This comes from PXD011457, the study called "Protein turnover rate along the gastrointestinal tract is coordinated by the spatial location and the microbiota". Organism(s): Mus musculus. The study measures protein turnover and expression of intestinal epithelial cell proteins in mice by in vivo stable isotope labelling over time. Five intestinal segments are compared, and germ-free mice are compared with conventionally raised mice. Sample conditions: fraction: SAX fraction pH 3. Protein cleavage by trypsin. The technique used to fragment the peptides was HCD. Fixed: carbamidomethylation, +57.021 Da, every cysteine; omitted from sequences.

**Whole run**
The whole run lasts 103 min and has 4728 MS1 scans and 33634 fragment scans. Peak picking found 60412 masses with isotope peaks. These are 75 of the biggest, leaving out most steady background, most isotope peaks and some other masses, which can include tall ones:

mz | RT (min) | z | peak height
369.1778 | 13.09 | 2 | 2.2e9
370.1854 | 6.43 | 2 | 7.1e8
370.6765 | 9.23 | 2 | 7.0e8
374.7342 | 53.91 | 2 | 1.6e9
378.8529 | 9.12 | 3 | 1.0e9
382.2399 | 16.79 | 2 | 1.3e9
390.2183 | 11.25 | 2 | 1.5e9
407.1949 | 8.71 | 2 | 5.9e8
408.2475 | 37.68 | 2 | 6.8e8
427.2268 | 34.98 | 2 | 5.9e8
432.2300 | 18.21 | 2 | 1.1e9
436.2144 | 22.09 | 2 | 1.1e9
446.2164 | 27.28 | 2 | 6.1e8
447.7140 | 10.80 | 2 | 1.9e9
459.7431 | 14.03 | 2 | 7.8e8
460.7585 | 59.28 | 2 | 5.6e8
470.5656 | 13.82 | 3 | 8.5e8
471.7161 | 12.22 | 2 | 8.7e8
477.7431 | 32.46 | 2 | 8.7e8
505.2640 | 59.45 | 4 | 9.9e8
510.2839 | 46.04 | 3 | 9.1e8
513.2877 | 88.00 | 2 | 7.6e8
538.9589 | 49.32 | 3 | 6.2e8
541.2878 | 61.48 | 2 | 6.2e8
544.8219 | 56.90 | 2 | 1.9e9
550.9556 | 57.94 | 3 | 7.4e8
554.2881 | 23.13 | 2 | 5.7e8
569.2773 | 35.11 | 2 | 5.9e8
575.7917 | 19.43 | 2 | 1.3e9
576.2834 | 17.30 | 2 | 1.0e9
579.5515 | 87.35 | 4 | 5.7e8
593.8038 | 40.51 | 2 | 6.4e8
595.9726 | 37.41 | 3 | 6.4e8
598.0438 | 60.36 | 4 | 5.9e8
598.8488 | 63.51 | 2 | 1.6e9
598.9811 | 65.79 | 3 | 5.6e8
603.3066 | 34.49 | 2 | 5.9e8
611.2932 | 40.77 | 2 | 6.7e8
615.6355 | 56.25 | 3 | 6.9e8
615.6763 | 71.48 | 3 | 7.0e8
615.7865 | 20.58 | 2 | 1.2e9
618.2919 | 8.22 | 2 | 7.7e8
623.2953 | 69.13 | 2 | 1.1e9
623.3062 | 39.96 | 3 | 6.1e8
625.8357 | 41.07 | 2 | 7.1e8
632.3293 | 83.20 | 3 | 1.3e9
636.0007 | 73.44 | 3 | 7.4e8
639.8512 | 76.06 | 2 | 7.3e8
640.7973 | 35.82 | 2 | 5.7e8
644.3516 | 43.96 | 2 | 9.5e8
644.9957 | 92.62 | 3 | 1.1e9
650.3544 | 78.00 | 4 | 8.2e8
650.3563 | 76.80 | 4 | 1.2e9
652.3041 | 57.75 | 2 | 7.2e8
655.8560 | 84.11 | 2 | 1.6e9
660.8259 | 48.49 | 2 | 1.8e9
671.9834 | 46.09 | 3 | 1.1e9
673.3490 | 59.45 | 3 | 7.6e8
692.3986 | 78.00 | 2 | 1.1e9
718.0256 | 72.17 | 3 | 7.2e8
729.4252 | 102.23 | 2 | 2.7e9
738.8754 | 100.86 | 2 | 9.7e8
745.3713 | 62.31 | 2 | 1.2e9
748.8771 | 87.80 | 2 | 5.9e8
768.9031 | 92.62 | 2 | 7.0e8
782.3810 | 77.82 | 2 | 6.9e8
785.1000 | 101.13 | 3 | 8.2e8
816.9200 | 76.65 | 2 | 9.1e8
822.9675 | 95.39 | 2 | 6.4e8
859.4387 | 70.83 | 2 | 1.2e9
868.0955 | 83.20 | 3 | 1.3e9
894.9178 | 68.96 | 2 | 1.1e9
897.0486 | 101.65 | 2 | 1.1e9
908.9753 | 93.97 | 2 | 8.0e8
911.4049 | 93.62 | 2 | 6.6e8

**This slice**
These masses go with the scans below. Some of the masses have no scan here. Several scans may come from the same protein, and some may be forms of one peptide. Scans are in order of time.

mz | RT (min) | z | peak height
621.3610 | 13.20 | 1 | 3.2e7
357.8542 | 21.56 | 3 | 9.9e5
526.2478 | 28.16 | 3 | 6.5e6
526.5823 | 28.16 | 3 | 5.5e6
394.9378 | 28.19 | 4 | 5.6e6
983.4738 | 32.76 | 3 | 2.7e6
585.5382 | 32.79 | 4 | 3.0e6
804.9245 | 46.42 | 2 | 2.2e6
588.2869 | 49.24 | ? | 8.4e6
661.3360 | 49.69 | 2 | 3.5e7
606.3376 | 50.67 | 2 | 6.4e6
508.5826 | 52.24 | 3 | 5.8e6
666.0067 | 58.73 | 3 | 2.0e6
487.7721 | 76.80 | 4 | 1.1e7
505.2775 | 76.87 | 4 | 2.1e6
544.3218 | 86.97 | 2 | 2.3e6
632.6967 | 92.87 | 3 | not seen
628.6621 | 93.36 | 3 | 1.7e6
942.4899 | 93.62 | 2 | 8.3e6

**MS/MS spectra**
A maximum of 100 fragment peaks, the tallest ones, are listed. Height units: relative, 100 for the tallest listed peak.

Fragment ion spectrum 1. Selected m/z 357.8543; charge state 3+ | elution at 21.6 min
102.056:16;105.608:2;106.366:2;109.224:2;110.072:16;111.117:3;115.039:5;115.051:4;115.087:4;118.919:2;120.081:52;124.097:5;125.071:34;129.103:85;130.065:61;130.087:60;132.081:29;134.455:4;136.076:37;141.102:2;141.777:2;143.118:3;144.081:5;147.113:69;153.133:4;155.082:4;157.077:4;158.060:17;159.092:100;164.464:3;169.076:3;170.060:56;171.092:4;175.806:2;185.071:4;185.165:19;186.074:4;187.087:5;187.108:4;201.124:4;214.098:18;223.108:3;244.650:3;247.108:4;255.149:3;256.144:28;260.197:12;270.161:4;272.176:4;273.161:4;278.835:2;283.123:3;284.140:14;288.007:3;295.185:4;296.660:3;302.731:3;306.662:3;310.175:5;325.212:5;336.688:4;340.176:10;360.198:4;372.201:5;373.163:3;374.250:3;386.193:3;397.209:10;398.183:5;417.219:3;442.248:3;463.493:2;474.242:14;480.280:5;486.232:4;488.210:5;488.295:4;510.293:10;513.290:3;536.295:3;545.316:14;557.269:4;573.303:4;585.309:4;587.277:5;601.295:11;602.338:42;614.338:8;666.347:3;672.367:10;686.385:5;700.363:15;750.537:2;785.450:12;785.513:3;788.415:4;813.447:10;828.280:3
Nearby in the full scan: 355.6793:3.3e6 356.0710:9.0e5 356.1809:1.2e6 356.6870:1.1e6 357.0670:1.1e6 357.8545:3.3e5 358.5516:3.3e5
Explained peaks: 147.113 y1+ +K, 374.250 y3+ +RA, 488.295 y5+ +GG, 244.650 y5++, 545.316 y6+ +G, 273.161 y6++, 602.338 y7+ +G, 788.415 y8+ +W, 284.140 b2+ +PW, 129.103 y1-H2O+, 130.087 y1-NH3+, 201.124 y2-NH3+, 585.309 y7-NH3+, 256.144 a2+, 159.092 immonium W
Possible peptides:
* PWWGGGGRAK (near certain, 99%)

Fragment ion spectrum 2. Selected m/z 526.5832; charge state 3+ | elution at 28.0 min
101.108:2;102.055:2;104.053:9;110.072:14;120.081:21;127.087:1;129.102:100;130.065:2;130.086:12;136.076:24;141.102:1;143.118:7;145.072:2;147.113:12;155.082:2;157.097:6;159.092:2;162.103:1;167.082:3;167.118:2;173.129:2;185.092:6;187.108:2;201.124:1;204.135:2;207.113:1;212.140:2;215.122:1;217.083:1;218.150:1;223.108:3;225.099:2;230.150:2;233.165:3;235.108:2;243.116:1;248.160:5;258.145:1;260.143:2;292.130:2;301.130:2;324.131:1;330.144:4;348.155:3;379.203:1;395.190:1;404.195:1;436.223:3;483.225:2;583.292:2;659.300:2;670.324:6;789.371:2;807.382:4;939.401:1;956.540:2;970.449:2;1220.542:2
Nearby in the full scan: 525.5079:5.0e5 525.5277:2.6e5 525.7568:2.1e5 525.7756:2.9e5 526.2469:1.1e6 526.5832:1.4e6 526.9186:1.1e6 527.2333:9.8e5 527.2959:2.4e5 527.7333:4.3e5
Explained peaks: 147.113 y1+ +K, 248.160 y2+ +T, 379.203 y3+ +M, 436.223 y4+ +G, 583.292 y5+ +F, 670.324 y6+ +S, 807.382 y7+ +H, 404.195 y7++, 970.449 y8+ +Y, 1220.542 y10+ +SY, 659.300 y11++ +P, 260.143 b2+ +MK, 129.102 y1-H2O+, 130.086 y1-NH3+, 230.150 y2-H2O+, 789.371 y7-H2O+, 395.190 y7-H2O++, 243.116 b2-NH3+, 157.097 int. PS-CO, 167.082 int. PS-H2O, 185.092 int. PS, 207.113 int. SF-CO, 225.099 int. HS, 235.108 int. SF, 292.130 int. SFG, 301.130 int. YH, 330.144 int. PSY-H2O, 348.155 int. PSY, 101.108 immonium K, 104.053 immonium M, 110.072 immonium H, 120.081 immonium F, 136.076 immonium Y
Possible peptides:
* MKPSYYHSFGMTK isolated at M+1 (near certain, 99%)

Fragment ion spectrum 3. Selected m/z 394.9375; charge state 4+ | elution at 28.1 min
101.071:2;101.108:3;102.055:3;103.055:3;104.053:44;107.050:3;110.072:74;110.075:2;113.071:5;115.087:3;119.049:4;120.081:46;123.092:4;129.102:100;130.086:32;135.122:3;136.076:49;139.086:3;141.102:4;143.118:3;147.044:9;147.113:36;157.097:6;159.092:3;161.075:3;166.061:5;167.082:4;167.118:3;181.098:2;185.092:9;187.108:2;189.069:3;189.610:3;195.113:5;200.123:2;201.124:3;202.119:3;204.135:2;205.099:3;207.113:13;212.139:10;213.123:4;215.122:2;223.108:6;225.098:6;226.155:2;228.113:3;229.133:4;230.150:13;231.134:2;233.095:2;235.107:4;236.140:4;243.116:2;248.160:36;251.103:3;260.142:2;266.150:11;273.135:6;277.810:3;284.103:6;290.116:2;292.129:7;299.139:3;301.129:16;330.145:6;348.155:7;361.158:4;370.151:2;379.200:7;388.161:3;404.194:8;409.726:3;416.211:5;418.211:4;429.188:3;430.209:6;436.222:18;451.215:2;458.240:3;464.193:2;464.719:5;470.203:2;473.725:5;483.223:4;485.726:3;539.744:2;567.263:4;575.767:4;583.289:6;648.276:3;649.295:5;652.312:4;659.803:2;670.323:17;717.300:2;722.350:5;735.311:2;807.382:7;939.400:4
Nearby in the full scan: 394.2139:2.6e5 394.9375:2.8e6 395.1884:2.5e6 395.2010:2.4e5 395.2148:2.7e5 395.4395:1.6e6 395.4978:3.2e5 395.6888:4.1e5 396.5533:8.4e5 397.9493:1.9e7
Explained peaks: 147.113 y1+ +K, 248.160 y2+ +T, 379.200 y3+ +M, 436.222 y4+ +G, 583.289 y5+ +F, 670.323 y6+ +S, 807.382 y7+ +H, 404.194 y7++, 485.726 y8++ +Y, 567.263 y9++ +Y, 260.142 b2+ +MK, 129.102 y1-H2O+, 130.086 y1-NH3+, 230.150 y2-H2O+, 231.134 y2-NH3+, 181.098 y3-H2O++, 418.211 y4-H2O+, 652.312 y6-H2O+, 243.116 b2-NH3+, 157.097 int. PS-CO, 161.075 int. GM-CO, 167.082 int. PS-H2O, 185.092 int. PS, 189.069 int. GM, 205.099 int. FG, 207.113 int. SF-CO, 223.108 int. SY-CO, 225.098 int. HS, 226.155 int. KP, 233.095 int. MT, 235.107 int. SF, 251.103 int. SY, 273.135 int. YH-CO, 290.116 int. GMT, 292.129 int. SFG, 301.129 int. YH, 330.145 int. PSY-H2O, 348.155 int. PSY, 370.151 int. YHS-H2O, 388.161 int. YHS, 429.188 int. HSFG, 464.193 int. YYH, 648.276 int. PSYYH, 735.311 int. PSYYHS, 101.108 immonium K, 104.053 immonium M, 110.072 immonium H, 120.081 immonium F, 136.076 immonium Y
Possible peptides:
* MKPSYYHSFGMTK (near certain, 99%)

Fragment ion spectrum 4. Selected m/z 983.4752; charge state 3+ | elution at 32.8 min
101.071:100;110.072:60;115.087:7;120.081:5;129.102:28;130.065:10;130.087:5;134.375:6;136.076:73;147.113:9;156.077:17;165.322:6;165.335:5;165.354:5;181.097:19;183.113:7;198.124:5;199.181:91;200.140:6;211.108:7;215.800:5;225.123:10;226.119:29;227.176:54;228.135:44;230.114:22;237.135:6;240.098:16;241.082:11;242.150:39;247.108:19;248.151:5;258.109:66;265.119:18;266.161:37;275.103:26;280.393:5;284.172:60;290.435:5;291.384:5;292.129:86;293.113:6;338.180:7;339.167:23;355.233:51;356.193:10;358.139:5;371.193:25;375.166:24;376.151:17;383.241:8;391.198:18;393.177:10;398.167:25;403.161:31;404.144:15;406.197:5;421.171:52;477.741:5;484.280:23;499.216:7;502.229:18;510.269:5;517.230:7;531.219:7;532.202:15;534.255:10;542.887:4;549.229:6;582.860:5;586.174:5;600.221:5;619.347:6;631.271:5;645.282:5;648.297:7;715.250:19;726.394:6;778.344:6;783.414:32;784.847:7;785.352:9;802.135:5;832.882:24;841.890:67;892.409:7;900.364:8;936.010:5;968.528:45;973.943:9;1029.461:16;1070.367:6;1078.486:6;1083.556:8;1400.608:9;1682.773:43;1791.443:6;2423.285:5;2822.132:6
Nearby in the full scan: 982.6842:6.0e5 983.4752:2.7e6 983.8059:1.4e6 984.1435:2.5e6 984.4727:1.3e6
Explained peaks: 147.113 y1+ +K, 284.172 y2+ +H, 383.241 y3+ +V, 726.394 y6+ +NQT, 783.414 y7+ +G, 968.528 y9+ +GK, 1083.556 y10+ +D, 1682.773 y16+, 841.890 y16++, 892.409 y17++ +T, 973.943 y18++ +Y, 227.176 b2+ +IL, 355.233 b3+ +Q, 484.280 b4+ +E, 129.102 y1-H2O+, 130.087 y1-NH3+, 266.161 y2-H2O+, 784.847 y15-NH3++, 832.882 y16-H2O++, 1029.461 y19-NH3++, 199.181 a2+, 338.180 int. TVH, 356.193 int. QVQ, 371.193 int. LQE, 375.166 int. QYT-H2O, 391.198 int. YQV, 393.177 int. QYT, 398.167 int. PQGD, 403.161 int. QEY-H2O, 421.171 int. QEY, 534.255 int. LQEY, 549.229 int. QEYQ, 101.071 immonium Q, 110.072 immonium H, 136.076 immonium Y, 785.352 y15-NH3++ isotope
Possible peptides:
* ILQEYQVQYTPQGDSDDGKGNQTVHK (near certain, 99%)

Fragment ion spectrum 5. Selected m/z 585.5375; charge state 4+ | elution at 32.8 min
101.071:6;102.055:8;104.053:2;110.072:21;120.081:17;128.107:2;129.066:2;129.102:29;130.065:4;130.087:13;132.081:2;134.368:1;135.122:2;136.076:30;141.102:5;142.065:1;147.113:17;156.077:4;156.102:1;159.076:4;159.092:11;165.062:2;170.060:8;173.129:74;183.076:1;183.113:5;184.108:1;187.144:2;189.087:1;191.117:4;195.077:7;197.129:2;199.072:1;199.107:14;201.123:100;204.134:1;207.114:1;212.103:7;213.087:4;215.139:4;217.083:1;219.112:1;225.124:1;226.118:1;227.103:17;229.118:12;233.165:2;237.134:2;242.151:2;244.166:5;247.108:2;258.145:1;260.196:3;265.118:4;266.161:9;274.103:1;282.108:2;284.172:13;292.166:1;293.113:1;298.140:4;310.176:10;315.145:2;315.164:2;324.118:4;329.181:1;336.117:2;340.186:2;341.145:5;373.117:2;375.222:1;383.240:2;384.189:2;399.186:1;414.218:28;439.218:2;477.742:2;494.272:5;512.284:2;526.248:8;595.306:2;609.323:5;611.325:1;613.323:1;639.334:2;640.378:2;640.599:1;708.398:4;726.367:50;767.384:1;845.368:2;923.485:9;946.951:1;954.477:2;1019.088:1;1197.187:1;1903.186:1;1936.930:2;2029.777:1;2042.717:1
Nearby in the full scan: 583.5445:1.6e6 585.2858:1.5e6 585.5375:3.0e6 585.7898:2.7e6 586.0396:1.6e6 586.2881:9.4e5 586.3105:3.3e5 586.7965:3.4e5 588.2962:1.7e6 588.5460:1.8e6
Explained peaks: nothing assigned
Possible peptides: unidentified

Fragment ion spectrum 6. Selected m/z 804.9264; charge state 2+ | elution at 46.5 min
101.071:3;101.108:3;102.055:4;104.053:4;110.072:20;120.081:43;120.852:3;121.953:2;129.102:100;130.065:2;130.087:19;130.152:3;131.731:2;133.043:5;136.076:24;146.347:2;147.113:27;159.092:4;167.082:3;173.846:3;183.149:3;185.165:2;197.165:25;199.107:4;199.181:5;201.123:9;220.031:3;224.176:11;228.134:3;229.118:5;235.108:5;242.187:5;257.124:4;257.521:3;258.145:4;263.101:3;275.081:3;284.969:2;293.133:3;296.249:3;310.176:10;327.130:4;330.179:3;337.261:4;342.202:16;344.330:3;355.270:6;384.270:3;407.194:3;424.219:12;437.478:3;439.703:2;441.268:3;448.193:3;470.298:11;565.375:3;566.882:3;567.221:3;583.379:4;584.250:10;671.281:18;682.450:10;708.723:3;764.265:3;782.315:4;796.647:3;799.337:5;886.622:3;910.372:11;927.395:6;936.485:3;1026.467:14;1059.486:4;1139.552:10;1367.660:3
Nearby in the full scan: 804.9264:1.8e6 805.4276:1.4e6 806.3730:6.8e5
Explained peaks: 147.113 y1+ +K, 310.176 y2+ +Y, 424.219 y3+ +N, 584.250 y4+ +C, 671.281 y5+ +S, 799.337 y6+ +Q, 927.395 y7+ +Q, 1026.467 y8+ +V, 1139.552 y9+ +L, 1367.660 y11+ +LD, 242.187 b2+ +KL, 355.270 b3+ +L, 470.298 b4+ +D, 583.379 b5+ +L, 682.450 b6+ +V, 129.102 y1-H2O+, 130.087 y1-NH3+, 407.194 y3-NH3+, 567.221 y4-NH3+, 782.315 y6-NH3+, 910.372 y7-NH3+, 224.176 b2-H2O+, 337.261 b3-H2O+, 565.375 b5-H2O+, 101.108 a1+, 342.202 int. LLD, 441.268 int. LDLV, 101.071 immonium Q, 133.043 immonium C(cam), 136.076 immonium Y
Possible peptides:
* KLLDLVQQSCNYK (near certain, 99%)

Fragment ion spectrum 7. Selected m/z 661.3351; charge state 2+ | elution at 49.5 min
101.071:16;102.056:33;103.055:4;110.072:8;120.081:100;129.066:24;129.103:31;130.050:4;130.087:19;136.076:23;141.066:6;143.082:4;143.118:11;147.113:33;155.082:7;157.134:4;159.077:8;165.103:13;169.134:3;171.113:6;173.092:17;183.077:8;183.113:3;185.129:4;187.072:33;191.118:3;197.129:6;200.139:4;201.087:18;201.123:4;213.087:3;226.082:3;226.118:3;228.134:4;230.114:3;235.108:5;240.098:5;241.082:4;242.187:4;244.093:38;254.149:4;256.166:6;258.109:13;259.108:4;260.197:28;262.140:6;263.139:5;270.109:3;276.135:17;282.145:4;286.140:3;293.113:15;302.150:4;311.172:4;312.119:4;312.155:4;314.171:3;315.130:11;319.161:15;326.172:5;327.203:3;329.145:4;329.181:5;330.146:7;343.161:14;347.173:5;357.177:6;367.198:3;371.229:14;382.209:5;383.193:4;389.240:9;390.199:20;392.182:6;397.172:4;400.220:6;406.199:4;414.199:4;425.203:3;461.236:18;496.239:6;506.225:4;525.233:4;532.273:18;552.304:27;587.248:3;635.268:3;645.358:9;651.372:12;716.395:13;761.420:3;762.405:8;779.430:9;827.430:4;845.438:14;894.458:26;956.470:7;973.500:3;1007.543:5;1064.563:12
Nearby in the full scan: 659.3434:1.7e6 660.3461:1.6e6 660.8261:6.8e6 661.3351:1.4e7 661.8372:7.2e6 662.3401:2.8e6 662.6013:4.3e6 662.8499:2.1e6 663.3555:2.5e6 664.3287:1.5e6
Explained peaks: 147.113 y1+ +K, 260.197 y2+ +L, 389.240 y3+ +E, 552.304 y4+ +Y, 651.372 y5+ +V, 779.430 y6+ +Q, 894.458 y7+ +D, 1007.543 y8+ +L, 1064.563 y9+ +G, 129.066 b2+ +AG, 258.109 b3+ +E, 315.130 b4+ +G, 129.103 y1-H2O+, 130.087 y1-NH3+, 242.187 y2-H2O+, 371.229 y3-H2O+, 761.420 y6-H2O+, 762.405 y6-NH3+, 240.098 b3-H2O+, 525.233 b6-H2O+, 101.071 a2+, 230.114 a3+, 226.082 int. GEG-H2O, 244.093 int. GEG, 286.140 int. GLD, 343.161 int. DQV, 357.177 int. LDQ, 392.182 int. VYE, 406.199 int. YEL, 414.199 int. GLDQ, 506.225 int. DQVY, 102.056 immonium E, 136.076 immonium Y
Possible peptides:
* AGEGLDQVYELK (near certain, 99%)
Probable co-eluting peptide: EAFQEALAAAGDK/2 at m/z 660.83, with 201.087 b2+, 262.140 y2+, 319.161 y3+, 390.199 y4+, 461.236 y5+, 532.273 y6+, 645.358 y7+, 716.395 y8+, 845.438 y9+, 973.500 y10+

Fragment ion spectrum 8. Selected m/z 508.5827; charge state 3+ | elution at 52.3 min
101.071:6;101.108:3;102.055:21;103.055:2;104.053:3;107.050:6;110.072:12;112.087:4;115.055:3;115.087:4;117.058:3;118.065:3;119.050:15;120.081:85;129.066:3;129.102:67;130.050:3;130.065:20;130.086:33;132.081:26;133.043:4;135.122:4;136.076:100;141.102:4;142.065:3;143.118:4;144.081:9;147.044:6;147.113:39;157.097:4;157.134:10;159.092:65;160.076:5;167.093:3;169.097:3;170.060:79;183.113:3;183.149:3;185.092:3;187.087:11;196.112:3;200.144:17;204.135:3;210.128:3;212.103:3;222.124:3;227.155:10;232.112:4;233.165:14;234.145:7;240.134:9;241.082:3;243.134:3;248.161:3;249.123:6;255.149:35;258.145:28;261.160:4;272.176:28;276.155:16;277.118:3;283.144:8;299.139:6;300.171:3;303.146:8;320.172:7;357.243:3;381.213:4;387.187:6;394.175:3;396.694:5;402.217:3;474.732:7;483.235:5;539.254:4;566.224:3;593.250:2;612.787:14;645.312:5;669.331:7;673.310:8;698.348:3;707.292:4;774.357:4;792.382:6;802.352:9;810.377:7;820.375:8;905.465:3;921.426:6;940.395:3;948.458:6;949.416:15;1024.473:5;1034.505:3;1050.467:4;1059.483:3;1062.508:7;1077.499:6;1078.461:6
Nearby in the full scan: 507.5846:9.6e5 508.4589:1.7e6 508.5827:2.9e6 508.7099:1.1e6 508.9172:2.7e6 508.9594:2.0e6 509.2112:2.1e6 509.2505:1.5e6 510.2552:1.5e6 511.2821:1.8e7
Explained peaks: 147.113 y1+ +K, 276.155 y2+ +E, 948.458 y7+, 474.732 y7++, 1077.499 y8+ +E, 539.254 y8++, 612.787 y9++ +F, 669.331 y10++ +L, 300.171 b2+ +WL, 129.102 y1-H2O+, 130.086 y1-NH3+, 258.145 y2-H2O+, 387.187 y3-H2O+, 1059.483 y8-H2O+, 272.176 a2+, 593.250 int. FECR, 101.108 immonium K, 102.055 immonium E, 112.087 immonium R-NH3, 120.081 immonium F, 133.043 immonium C(cam), 159.092 immonium W
Possible peptides:
* WLFECRNLEEK (near certain, 99%)

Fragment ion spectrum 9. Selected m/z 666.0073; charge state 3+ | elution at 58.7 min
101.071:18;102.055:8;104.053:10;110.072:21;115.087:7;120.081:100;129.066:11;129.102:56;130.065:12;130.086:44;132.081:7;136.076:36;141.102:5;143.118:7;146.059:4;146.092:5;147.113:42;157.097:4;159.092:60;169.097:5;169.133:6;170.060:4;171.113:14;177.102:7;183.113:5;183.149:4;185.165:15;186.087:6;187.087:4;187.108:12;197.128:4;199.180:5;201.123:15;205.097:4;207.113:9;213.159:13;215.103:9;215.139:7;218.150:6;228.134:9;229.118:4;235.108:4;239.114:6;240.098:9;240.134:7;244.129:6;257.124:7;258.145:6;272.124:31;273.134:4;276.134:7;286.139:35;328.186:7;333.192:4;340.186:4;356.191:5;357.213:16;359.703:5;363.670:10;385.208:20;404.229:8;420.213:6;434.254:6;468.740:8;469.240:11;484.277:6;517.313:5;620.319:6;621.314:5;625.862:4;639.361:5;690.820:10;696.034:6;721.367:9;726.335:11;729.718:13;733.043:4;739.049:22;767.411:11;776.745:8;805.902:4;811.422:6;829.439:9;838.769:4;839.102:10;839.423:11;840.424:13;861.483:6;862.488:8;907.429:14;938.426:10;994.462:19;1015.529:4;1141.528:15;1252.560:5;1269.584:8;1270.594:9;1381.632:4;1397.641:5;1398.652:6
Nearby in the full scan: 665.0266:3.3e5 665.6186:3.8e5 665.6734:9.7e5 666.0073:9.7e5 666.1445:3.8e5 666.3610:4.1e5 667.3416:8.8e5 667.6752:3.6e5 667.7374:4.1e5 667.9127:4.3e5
Explained peaks: 147.113 y1+ +K, 434.254 y3+ +RM, 620.319 y5+ +GE, 721.367 y6+ +T, 907.429 y8+ +GE, 994.462 y9+ +S, 1141.528 y10+ +F, 1269.584 y11+ +Q, 1397.641 y12+ +Q, 171.113 b2+ +IG, 286.139 b3+ +D, 385.208 b4+ +V, 129.102 y1-H2O+, 130.086 y1-NH3+, 1252.560 y11-NH3+, 690.820 y12-NH3++, 143.118 a2+, 258.145 a3+, 357.213 a4+, 272.124 int. GDV, 328.186 int. DVL, 356.191 int. VQQ, 101.071 immonium Q, 102.055 immonium E, 104.053 immonium M, 120.081 immonium F, 1270.594 y11+ isotope, 1398.652 y12+ isotope
Possible peptides:
* IGDVLVQQFSGETGERMK isolated at M+2 (near certain, 98%)

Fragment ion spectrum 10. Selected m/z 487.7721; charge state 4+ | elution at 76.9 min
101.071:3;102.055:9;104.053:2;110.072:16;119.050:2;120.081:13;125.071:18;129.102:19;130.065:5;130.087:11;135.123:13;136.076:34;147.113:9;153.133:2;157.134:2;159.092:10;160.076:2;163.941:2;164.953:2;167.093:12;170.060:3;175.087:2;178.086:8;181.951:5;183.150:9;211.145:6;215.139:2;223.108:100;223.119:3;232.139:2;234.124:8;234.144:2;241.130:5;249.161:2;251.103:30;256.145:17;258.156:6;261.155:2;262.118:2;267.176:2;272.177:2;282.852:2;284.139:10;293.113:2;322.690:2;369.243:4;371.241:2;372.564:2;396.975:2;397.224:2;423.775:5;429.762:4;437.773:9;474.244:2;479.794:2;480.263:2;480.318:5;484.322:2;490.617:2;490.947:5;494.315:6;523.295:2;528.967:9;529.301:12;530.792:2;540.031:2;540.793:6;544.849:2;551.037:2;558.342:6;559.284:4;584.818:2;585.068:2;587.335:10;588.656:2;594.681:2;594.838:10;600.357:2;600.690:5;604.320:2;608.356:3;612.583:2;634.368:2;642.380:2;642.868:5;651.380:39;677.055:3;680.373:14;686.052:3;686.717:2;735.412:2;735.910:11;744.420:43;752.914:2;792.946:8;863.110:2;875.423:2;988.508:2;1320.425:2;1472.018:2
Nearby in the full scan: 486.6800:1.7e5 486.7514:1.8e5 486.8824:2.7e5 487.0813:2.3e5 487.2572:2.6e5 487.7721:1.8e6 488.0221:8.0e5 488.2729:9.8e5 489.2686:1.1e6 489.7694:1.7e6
Explained peaks: 147.113 y1+ +K, 479.794 y8++, 594.838 y10++ +TE, 651.380 y11++ +L, 744.420 y12++ +W, 792.946 y13++ +P, 528.967 y13+++, 396.975 y13++++, 251.103 b2+ +SY, 129.102 y1-H2O+, 130.087 y1-NH3+, 642.380 y11-H2O++, 642.868 y11-NH3++, 735.412 y12-H2O++, 735.910 y12-NH3++, 223.108 a2+, 183.150 int. LP-CO, 211.145 int. LP, 215.139 int. LT, 256.145 int. PW-CO, 284.139 int. PW, 371.241 int. RLT, 397.224 int. LPW, 102.055 immonium E, 136.076 immonium Y, 159.092 immonium W, 529.301 y13+++ isotope
Possible peptides:
* SYLPWLTERLTERGVK (very likely, 90%)

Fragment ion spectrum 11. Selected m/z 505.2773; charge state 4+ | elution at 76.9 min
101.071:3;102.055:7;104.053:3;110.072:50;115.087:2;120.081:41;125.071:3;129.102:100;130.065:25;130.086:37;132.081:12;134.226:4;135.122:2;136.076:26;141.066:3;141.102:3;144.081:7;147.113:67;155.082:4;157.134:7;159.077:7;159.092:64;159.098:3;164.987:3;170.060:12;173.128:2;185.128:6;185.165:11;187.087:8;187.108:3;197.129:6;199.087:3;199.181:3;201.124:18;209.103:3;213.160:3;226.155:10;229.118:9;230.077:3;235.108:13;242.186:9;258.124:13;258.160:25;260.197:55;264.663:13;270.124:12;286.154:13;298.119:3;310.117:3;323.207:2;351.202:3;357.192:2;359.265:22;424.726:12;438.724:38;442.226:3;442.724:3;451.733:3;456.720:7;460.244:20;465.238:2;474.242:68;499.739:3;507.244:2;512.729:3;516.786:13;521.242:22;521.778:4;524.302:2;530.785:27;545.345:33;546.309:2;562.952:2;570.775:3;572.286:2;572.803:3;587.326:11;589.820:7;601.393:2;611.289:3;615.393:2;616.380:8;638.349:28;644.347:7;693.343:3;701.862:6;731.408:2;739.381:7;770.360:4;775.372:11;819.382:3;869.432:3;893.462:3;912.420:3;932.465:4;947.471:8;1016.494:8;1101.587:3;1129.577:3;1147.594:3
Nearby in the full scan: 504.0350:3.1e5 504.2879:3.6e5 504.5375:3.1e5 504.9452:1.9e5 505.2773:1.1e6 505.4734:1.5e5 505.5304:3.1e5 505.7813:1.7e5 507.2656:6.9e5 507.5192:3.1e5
Explained peaks: 147.113 y1+ +K, 260.197 y2+ +L, 359.265 y3+ +V, 545.345 y4+ +W, 616.380 y5+ +A, 731.408 y6+ +D, 226.155 b2+ +KP, 739.381 b7+, 438.724 b8++ +H, 947.471 b9+ +A, 474.242 b9++, 530.785 b10++ +L, 587.326 b11++ +L, 644.347 b12++ +N, 701.862 b13++ +D, 129.102 y1-H2O+, 130.086 y1-NH3+, 242.186 y2-H2O+, 264.663 y4-NH3++, 465.238 b9-H2O++, 521.778 b10-H2O++, 693.343 b13-NH3++, 155.082 int. PG, 157.134 int. AL-CO, 185.128 int. AL, 185.165 int. VL-CO, 197.129 int. PV, 209.103 int. HA, 213.160 int. VL, 230.077 int. ND, 258.124 int. AW, 258.160 int. WV-CO, 286.154 int. WV, 351.202 int. PGPV, 357.192 int. AWV, 611.289 int. PGPVME, 102.055 immonium E, 104.053 immonium M, 110.072 immonium H, 159.092 immonium W
Possible peptides:
* KPGPVMEHALLNDAWVLK (near certain, 99%)

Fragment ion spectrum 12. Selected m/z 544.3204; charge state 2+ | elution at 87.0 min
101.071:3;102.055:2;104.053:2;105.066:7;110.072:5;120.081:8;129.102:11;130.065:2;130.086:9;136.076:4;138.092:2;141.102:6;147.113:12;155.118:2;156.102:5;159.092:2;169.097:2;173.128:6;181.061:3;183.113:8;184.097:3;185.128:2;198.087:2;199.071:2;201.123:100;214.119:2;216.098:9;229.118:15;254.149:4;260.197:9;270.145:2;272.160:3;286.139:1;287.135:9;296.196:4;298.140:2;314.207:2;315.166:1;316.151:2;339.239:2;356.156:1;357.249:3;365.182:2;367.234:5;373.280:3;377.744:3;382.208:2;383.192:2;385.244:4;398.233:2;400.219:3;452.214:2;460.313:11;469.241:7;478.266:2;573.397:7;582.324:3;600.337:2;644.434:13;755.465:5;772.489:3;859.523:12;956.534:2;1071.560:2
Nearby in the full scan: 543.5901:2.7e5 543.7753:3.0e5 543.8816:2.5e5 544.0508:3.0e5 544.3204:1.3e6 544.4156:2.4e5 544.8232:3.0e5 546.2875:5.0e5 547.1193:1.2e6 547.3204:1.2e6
Explained peaks: 147.113 y1+ +K, 260.197 y2+ +I, 373.280 y3+ +L, 460.313 y4+ +S, 573.397 y5+ +L, 644.434 y6+ +A, 772.489 y7+ +Q, 859.523 y8+ +S, 229.118 b2+ +DL, 316.151 b3+ +S, 129.102 y1-H2O+, 130.086 y1-NH3+, 314.207 y6-NH3++, 755.465 y7-NH3+, 377.744 y7-H2O++, 298.140 b3-H2O+, 201.123 a2+, 185.128 int. AL, 198.087 int. SQ-H2O, 216.098 int. SQ, 254.149 int. ALS-H2O, 272.160 int. ALS, 287.135 int. SQA, 385.244 int. ALSL, 400.219 int. LSQA, 101.071 immonium Q
Possible peptides:
* DLSQALSLIK (near certain, 99%)

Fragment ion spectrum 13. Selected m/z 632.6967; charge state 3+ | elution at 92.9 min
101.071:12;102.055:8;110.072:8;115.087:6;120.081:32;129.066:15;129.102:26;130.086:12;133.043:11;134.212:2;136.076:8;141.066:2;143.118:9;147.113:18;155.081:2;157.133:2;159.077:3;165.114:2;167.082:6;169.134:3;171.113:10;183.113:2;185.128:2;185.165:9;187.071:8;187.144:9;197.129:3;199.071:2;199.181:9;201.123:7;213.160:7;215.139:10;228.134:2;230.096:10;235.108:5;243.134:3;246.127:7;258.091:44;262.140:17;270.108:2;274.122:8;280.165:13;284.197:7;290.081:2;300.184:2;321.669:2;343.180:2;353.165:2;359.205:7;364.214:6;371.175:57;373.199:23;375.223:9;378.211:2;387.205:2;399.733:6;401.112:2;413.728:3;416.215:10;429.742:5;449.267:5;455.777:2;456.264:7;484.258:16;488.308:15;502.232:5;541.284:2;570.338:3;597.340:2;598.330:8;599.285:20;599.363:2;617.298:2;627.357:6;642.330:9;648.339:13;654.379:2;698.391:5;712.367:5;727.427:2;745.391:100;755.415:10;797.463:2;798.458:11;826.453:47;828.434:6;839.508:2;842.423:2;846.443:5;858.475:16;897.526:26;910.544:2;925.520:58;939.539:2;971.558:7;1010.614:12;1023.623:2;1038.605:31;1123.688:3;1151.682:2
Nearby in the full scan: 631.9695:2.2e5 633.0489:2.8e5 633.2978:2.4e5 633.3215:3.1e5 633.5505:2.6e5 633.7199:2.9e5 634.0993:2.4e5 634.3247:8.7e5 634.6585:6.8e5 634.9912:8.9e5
Explained peaks: 147.113 y1+ +K, 262.140 y2+ +D, 375.223 y3+ +L, 488.308 y4+ +L, 648.339 y5+ +C, 745.391 y6+ +P, 373.199 y6++, 858.475 y7+ +L, 429.742 y7++, 971.558 y8+ +L, 129.066 b2+ +GA, 541.284 b6+, 642.330 b7+ +T, 321.669 b7++, 755.415 b8+ +I, 378.211 b8++, 826.453 b9+ +A, 413.728 b9++, 925.520 b10+ +V, 1038.605 b11+ +L, 1151.682 b12+ +L, 129.102 y1-H2O+, 130.086 y1-NH3+, 101.071 a2+, 798.458 a9+, 897.526 a10+, 1010.614 a11+, 1123.688 a12+, 143.118 int. AV-CO, 157.133 int. IA-CO, 171.113 int. AV, 185.128 int. IA, 185.165 int. VL-CO, 187.144 int. TI-CO, 197.129 int. TI-H2O, 213.160 int. VL, 215.139 int. TI, 230.096 int. PC-CO, 246.127 int. CL-CO, 258.091 int. PC, 274.122 int. CL, 284.197 int. IAV, 371.175 int. LPC, 387.205 int. CLL, 484.258 int. LLPC, 502.232 int. CLLD, 599.285 int. PCLLD, 133.043 immonium C(cam)
Possible peptides:
* GAAGQRTIAVLLPCLLDK (near certain, 99%)

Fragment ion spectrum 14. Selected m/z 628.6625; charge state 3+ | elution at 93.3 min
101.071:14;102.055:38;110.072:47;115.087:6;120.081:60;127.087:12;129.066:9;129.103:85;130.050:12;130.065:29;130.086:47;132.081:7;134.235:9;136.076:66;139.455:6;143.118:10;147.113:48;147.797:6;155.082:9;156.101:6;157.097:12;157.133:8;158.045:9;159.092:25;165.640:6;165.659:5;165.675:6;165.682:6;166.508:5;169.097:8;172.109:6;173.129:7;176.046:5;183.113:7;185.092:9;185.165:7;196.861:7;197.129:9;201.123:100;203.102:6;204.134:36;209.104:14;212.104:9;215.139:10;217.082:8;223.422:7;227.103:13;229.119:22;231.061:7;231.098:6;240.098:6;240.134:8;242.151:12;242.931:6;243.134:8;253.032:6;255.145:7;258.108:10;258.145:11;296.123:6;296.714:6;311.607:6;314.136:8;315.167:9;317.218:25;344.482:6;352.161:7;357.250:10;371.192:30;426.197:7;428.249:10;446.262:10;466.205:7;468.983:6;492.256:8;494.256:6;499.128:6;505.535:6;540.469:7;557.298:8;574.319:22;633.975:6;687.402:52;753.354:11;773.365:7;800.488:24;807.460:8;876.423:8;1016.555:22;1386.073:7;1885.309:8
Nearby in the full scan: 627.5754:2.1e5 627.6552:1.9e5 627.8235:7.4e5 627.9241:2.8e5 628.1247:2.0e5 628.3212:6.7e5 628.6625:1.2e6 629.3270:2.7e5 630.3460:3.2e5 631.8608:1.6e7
Explained peaks: 147.113 y1+ +K, 204.134 y2+ +G, 317.218 y3+ +L, 446.262 y4+ +E, 574.319 y5+ +Q, 687.402 y6+ +L, 800.488 y7+ +I, 1016.555 y9+ +SE, 155.082 b2+ +GP, 212.104 b3+ +G, 129.103 y1-H2O+, 130.086 y1-NH3+, 428.249 y4-H2O+, 557.298 y5-NH3+, 492.256 b7-H2O+, 753.354 b10-H2O+, 127.087 a2+, 240.134 int. GLS-H2O, 258.145 int. GLS, 296.123 int. PSE-H2O, 314.136 int. PSE, 315.167 int. GGLS, 371.192 int. LQE, 101.071 immonium Q, 102.055 immonium E
Possible peptides:
* GPGAGGLSSSPSEILQELGK (near certain, 99%)

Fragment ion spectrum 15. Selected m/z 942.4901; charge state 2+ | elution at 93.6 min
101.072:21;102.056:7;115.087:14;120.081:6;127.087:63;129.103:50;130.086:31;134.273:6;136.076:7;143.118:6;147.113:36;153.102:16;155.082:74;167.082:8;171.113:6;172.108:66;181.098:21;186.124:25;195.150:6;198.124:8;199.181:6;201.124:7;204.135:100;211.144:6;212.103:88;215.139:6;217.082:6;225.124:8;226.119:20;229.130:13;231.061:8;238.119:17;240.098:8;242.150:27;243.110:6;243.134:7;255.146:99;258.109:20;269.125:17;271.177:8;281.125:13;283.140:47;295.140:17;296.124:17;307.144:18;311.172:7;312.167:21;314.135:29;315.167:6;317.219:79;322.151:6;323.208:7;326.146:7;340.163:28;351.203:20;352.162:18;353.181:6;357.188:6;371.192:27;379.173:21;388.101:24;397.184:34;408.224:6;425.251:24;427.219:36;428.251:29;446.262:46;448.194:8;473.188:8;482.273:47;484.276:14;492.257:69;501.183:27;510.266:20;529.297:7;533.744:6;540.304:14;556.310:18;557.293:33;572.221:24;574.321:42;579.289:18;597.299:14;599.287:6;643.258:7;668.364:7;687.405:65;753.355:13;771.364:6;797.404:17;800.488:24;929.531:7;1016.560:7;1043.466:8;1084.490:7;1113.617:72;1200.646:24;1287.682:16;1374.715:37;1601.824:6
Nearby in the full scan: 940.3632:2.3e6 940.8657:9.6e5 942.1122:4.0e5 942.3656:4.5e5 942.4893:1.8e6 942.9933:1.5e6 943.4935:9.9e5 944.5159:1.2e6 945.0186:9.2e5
Same neutral mass as scan 14, in a different charge state and at about the same time. The peaks in common include scan 14's y1+, y2+, y3+, y4+, y5+, y6+, y7+ and y9+.
Explained peaks: 147.113 y1+ +K, 204.135 y2+ +G, 317.219 y3+ +L, 446.262 y4+ +E, 574.321 y5+ +Q, 687.405 y6+ +L, 800.488 y7+ +I, 929.531 y8+ +E, 1016.560 y9+ +S, 1113.617 y10+ +P, 1200.646 y11+ +S, 1287.682 y12+ +S, 1374.715 y13+ +S, 155.082 b2+ +GP, 212.103 b3+ +G, 283.140 b4+ +A, 340.163 b5+ +G, 397.184 b6+ +G, 510.266 b7+ +L, 597.299 b8+ +S, 771.364 b10+ +SS, 1084.490 b13+ +PSE, 129.103 y1-H2O+, 130.086 y1-NH3+, 186.124 y2-H2O+, 428.251 y4-H2O+, 556.310 y5-H2O+, 557.293 y5-NH3+, 322.151 b5-H2O+, 379.173 b6-H2O+, 492.257 b7-H2O+, 579.289 b8-H2O+, 753.355 b10-H2O+, 127.087 a2+, 255.146 a4+, 312.167 a5+, 482.273 a7+, 143.118 int. GL-CO, 171.113 int. GL, 201.124 int. LS, 215.139 int. EI-CO, 217.082 int. SE, 225.124 int. EI-H2O, 226.119 int. PGA, 240.098 int. QE-H2O, 242.150 int. LQ, 243.110 int. GAGG, 243.134 int. EI, 258.109 int. QE, 296.124 int. PSE-H2O, 314.135 int. PSE, 315.167 int. GGLS, 353.181 int. LQE-H2O, 371.192 int. LQE, 427.219 int. PSEI, 484.276 int. EILQ, 540.304 int. PSEIL, 668.364 int. PSEILQ, 101.072 immonium Q, 102.056 immonium E
Possible peptides:
* GPGAGGLSSSPSEILQELGK (near certain, 99%)

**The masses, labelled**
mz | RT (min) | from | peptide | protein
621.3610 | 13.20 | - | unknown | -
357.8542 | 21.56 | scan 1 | PWWGGGGRAK | Gls
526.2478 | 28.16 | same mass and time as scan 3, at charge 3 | MKPSYYHSFGMTK | Bco2
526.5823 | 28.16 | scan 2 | MKPSYYHSFGMTK isolated at M+1 | Bco2
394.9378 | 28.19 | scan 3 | MKPSYYHSFGMTK | Bco2
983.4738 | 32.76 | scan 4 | ILQEYQVQYTPQGDSDDGKGNQTVHK | Gls
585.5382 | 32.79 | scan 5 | unknown | -
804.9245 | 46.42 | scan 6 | KLLDLVQQSCNYK | Snu13
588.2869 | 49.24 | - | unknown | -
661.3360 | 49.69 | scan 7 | AGEGLDQVYELK | Bco2
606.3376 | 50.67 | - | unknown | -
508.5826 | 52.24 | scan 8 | WLFECRNLEEK | Hook2
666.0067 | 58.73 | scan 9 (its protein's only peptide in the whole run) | IGDVLVQQFSGETGERMK isolated at M+2 | Arhgef18 (rests on one peptide)
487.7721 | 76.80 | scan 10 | SYLPWLTERLTERGVK | Dao
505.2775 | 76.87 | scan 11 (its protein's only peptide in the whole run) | KPGPVMEHALLNDAWVLK | Llgl2 (rests on one peptide)
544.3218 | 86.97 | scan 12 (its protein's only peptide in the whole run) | DLSQALSLIK | Arhgef18 (rests on one peptide)
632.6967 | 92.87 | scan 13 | GAAGQRTIAVLLPCLLDK | Ecpas
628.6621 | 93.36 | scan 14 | GPGAGGLSSSPSEILQELGK | Gls
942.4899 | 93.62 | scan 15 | GPGAGGLSSSPSEILQELGK | Gls

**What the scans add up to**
- Scans 1, 4, 14 and 15: 3 peptides of Glutaminase kidney isoform, mitochondrial (Gls, D3Z7P3). These scans cover residues 56-85 and 643-668 of its 674 residues.
- Scans 2, 3 and 7: 2 peptides of Carotenoid-cleaving dioxygenase, mitochondrial (Bco2, Q99NF1). These scans cover residues 233-245 and 345-356 of its 532 residues.
- Scans 9 and 12: 2 peptides of Rho guanine nucleotide exchange factor 18 (Arhgef18, Q6P9R4). These scans cover residues 568-585 and 664-673 of its 1405 residues.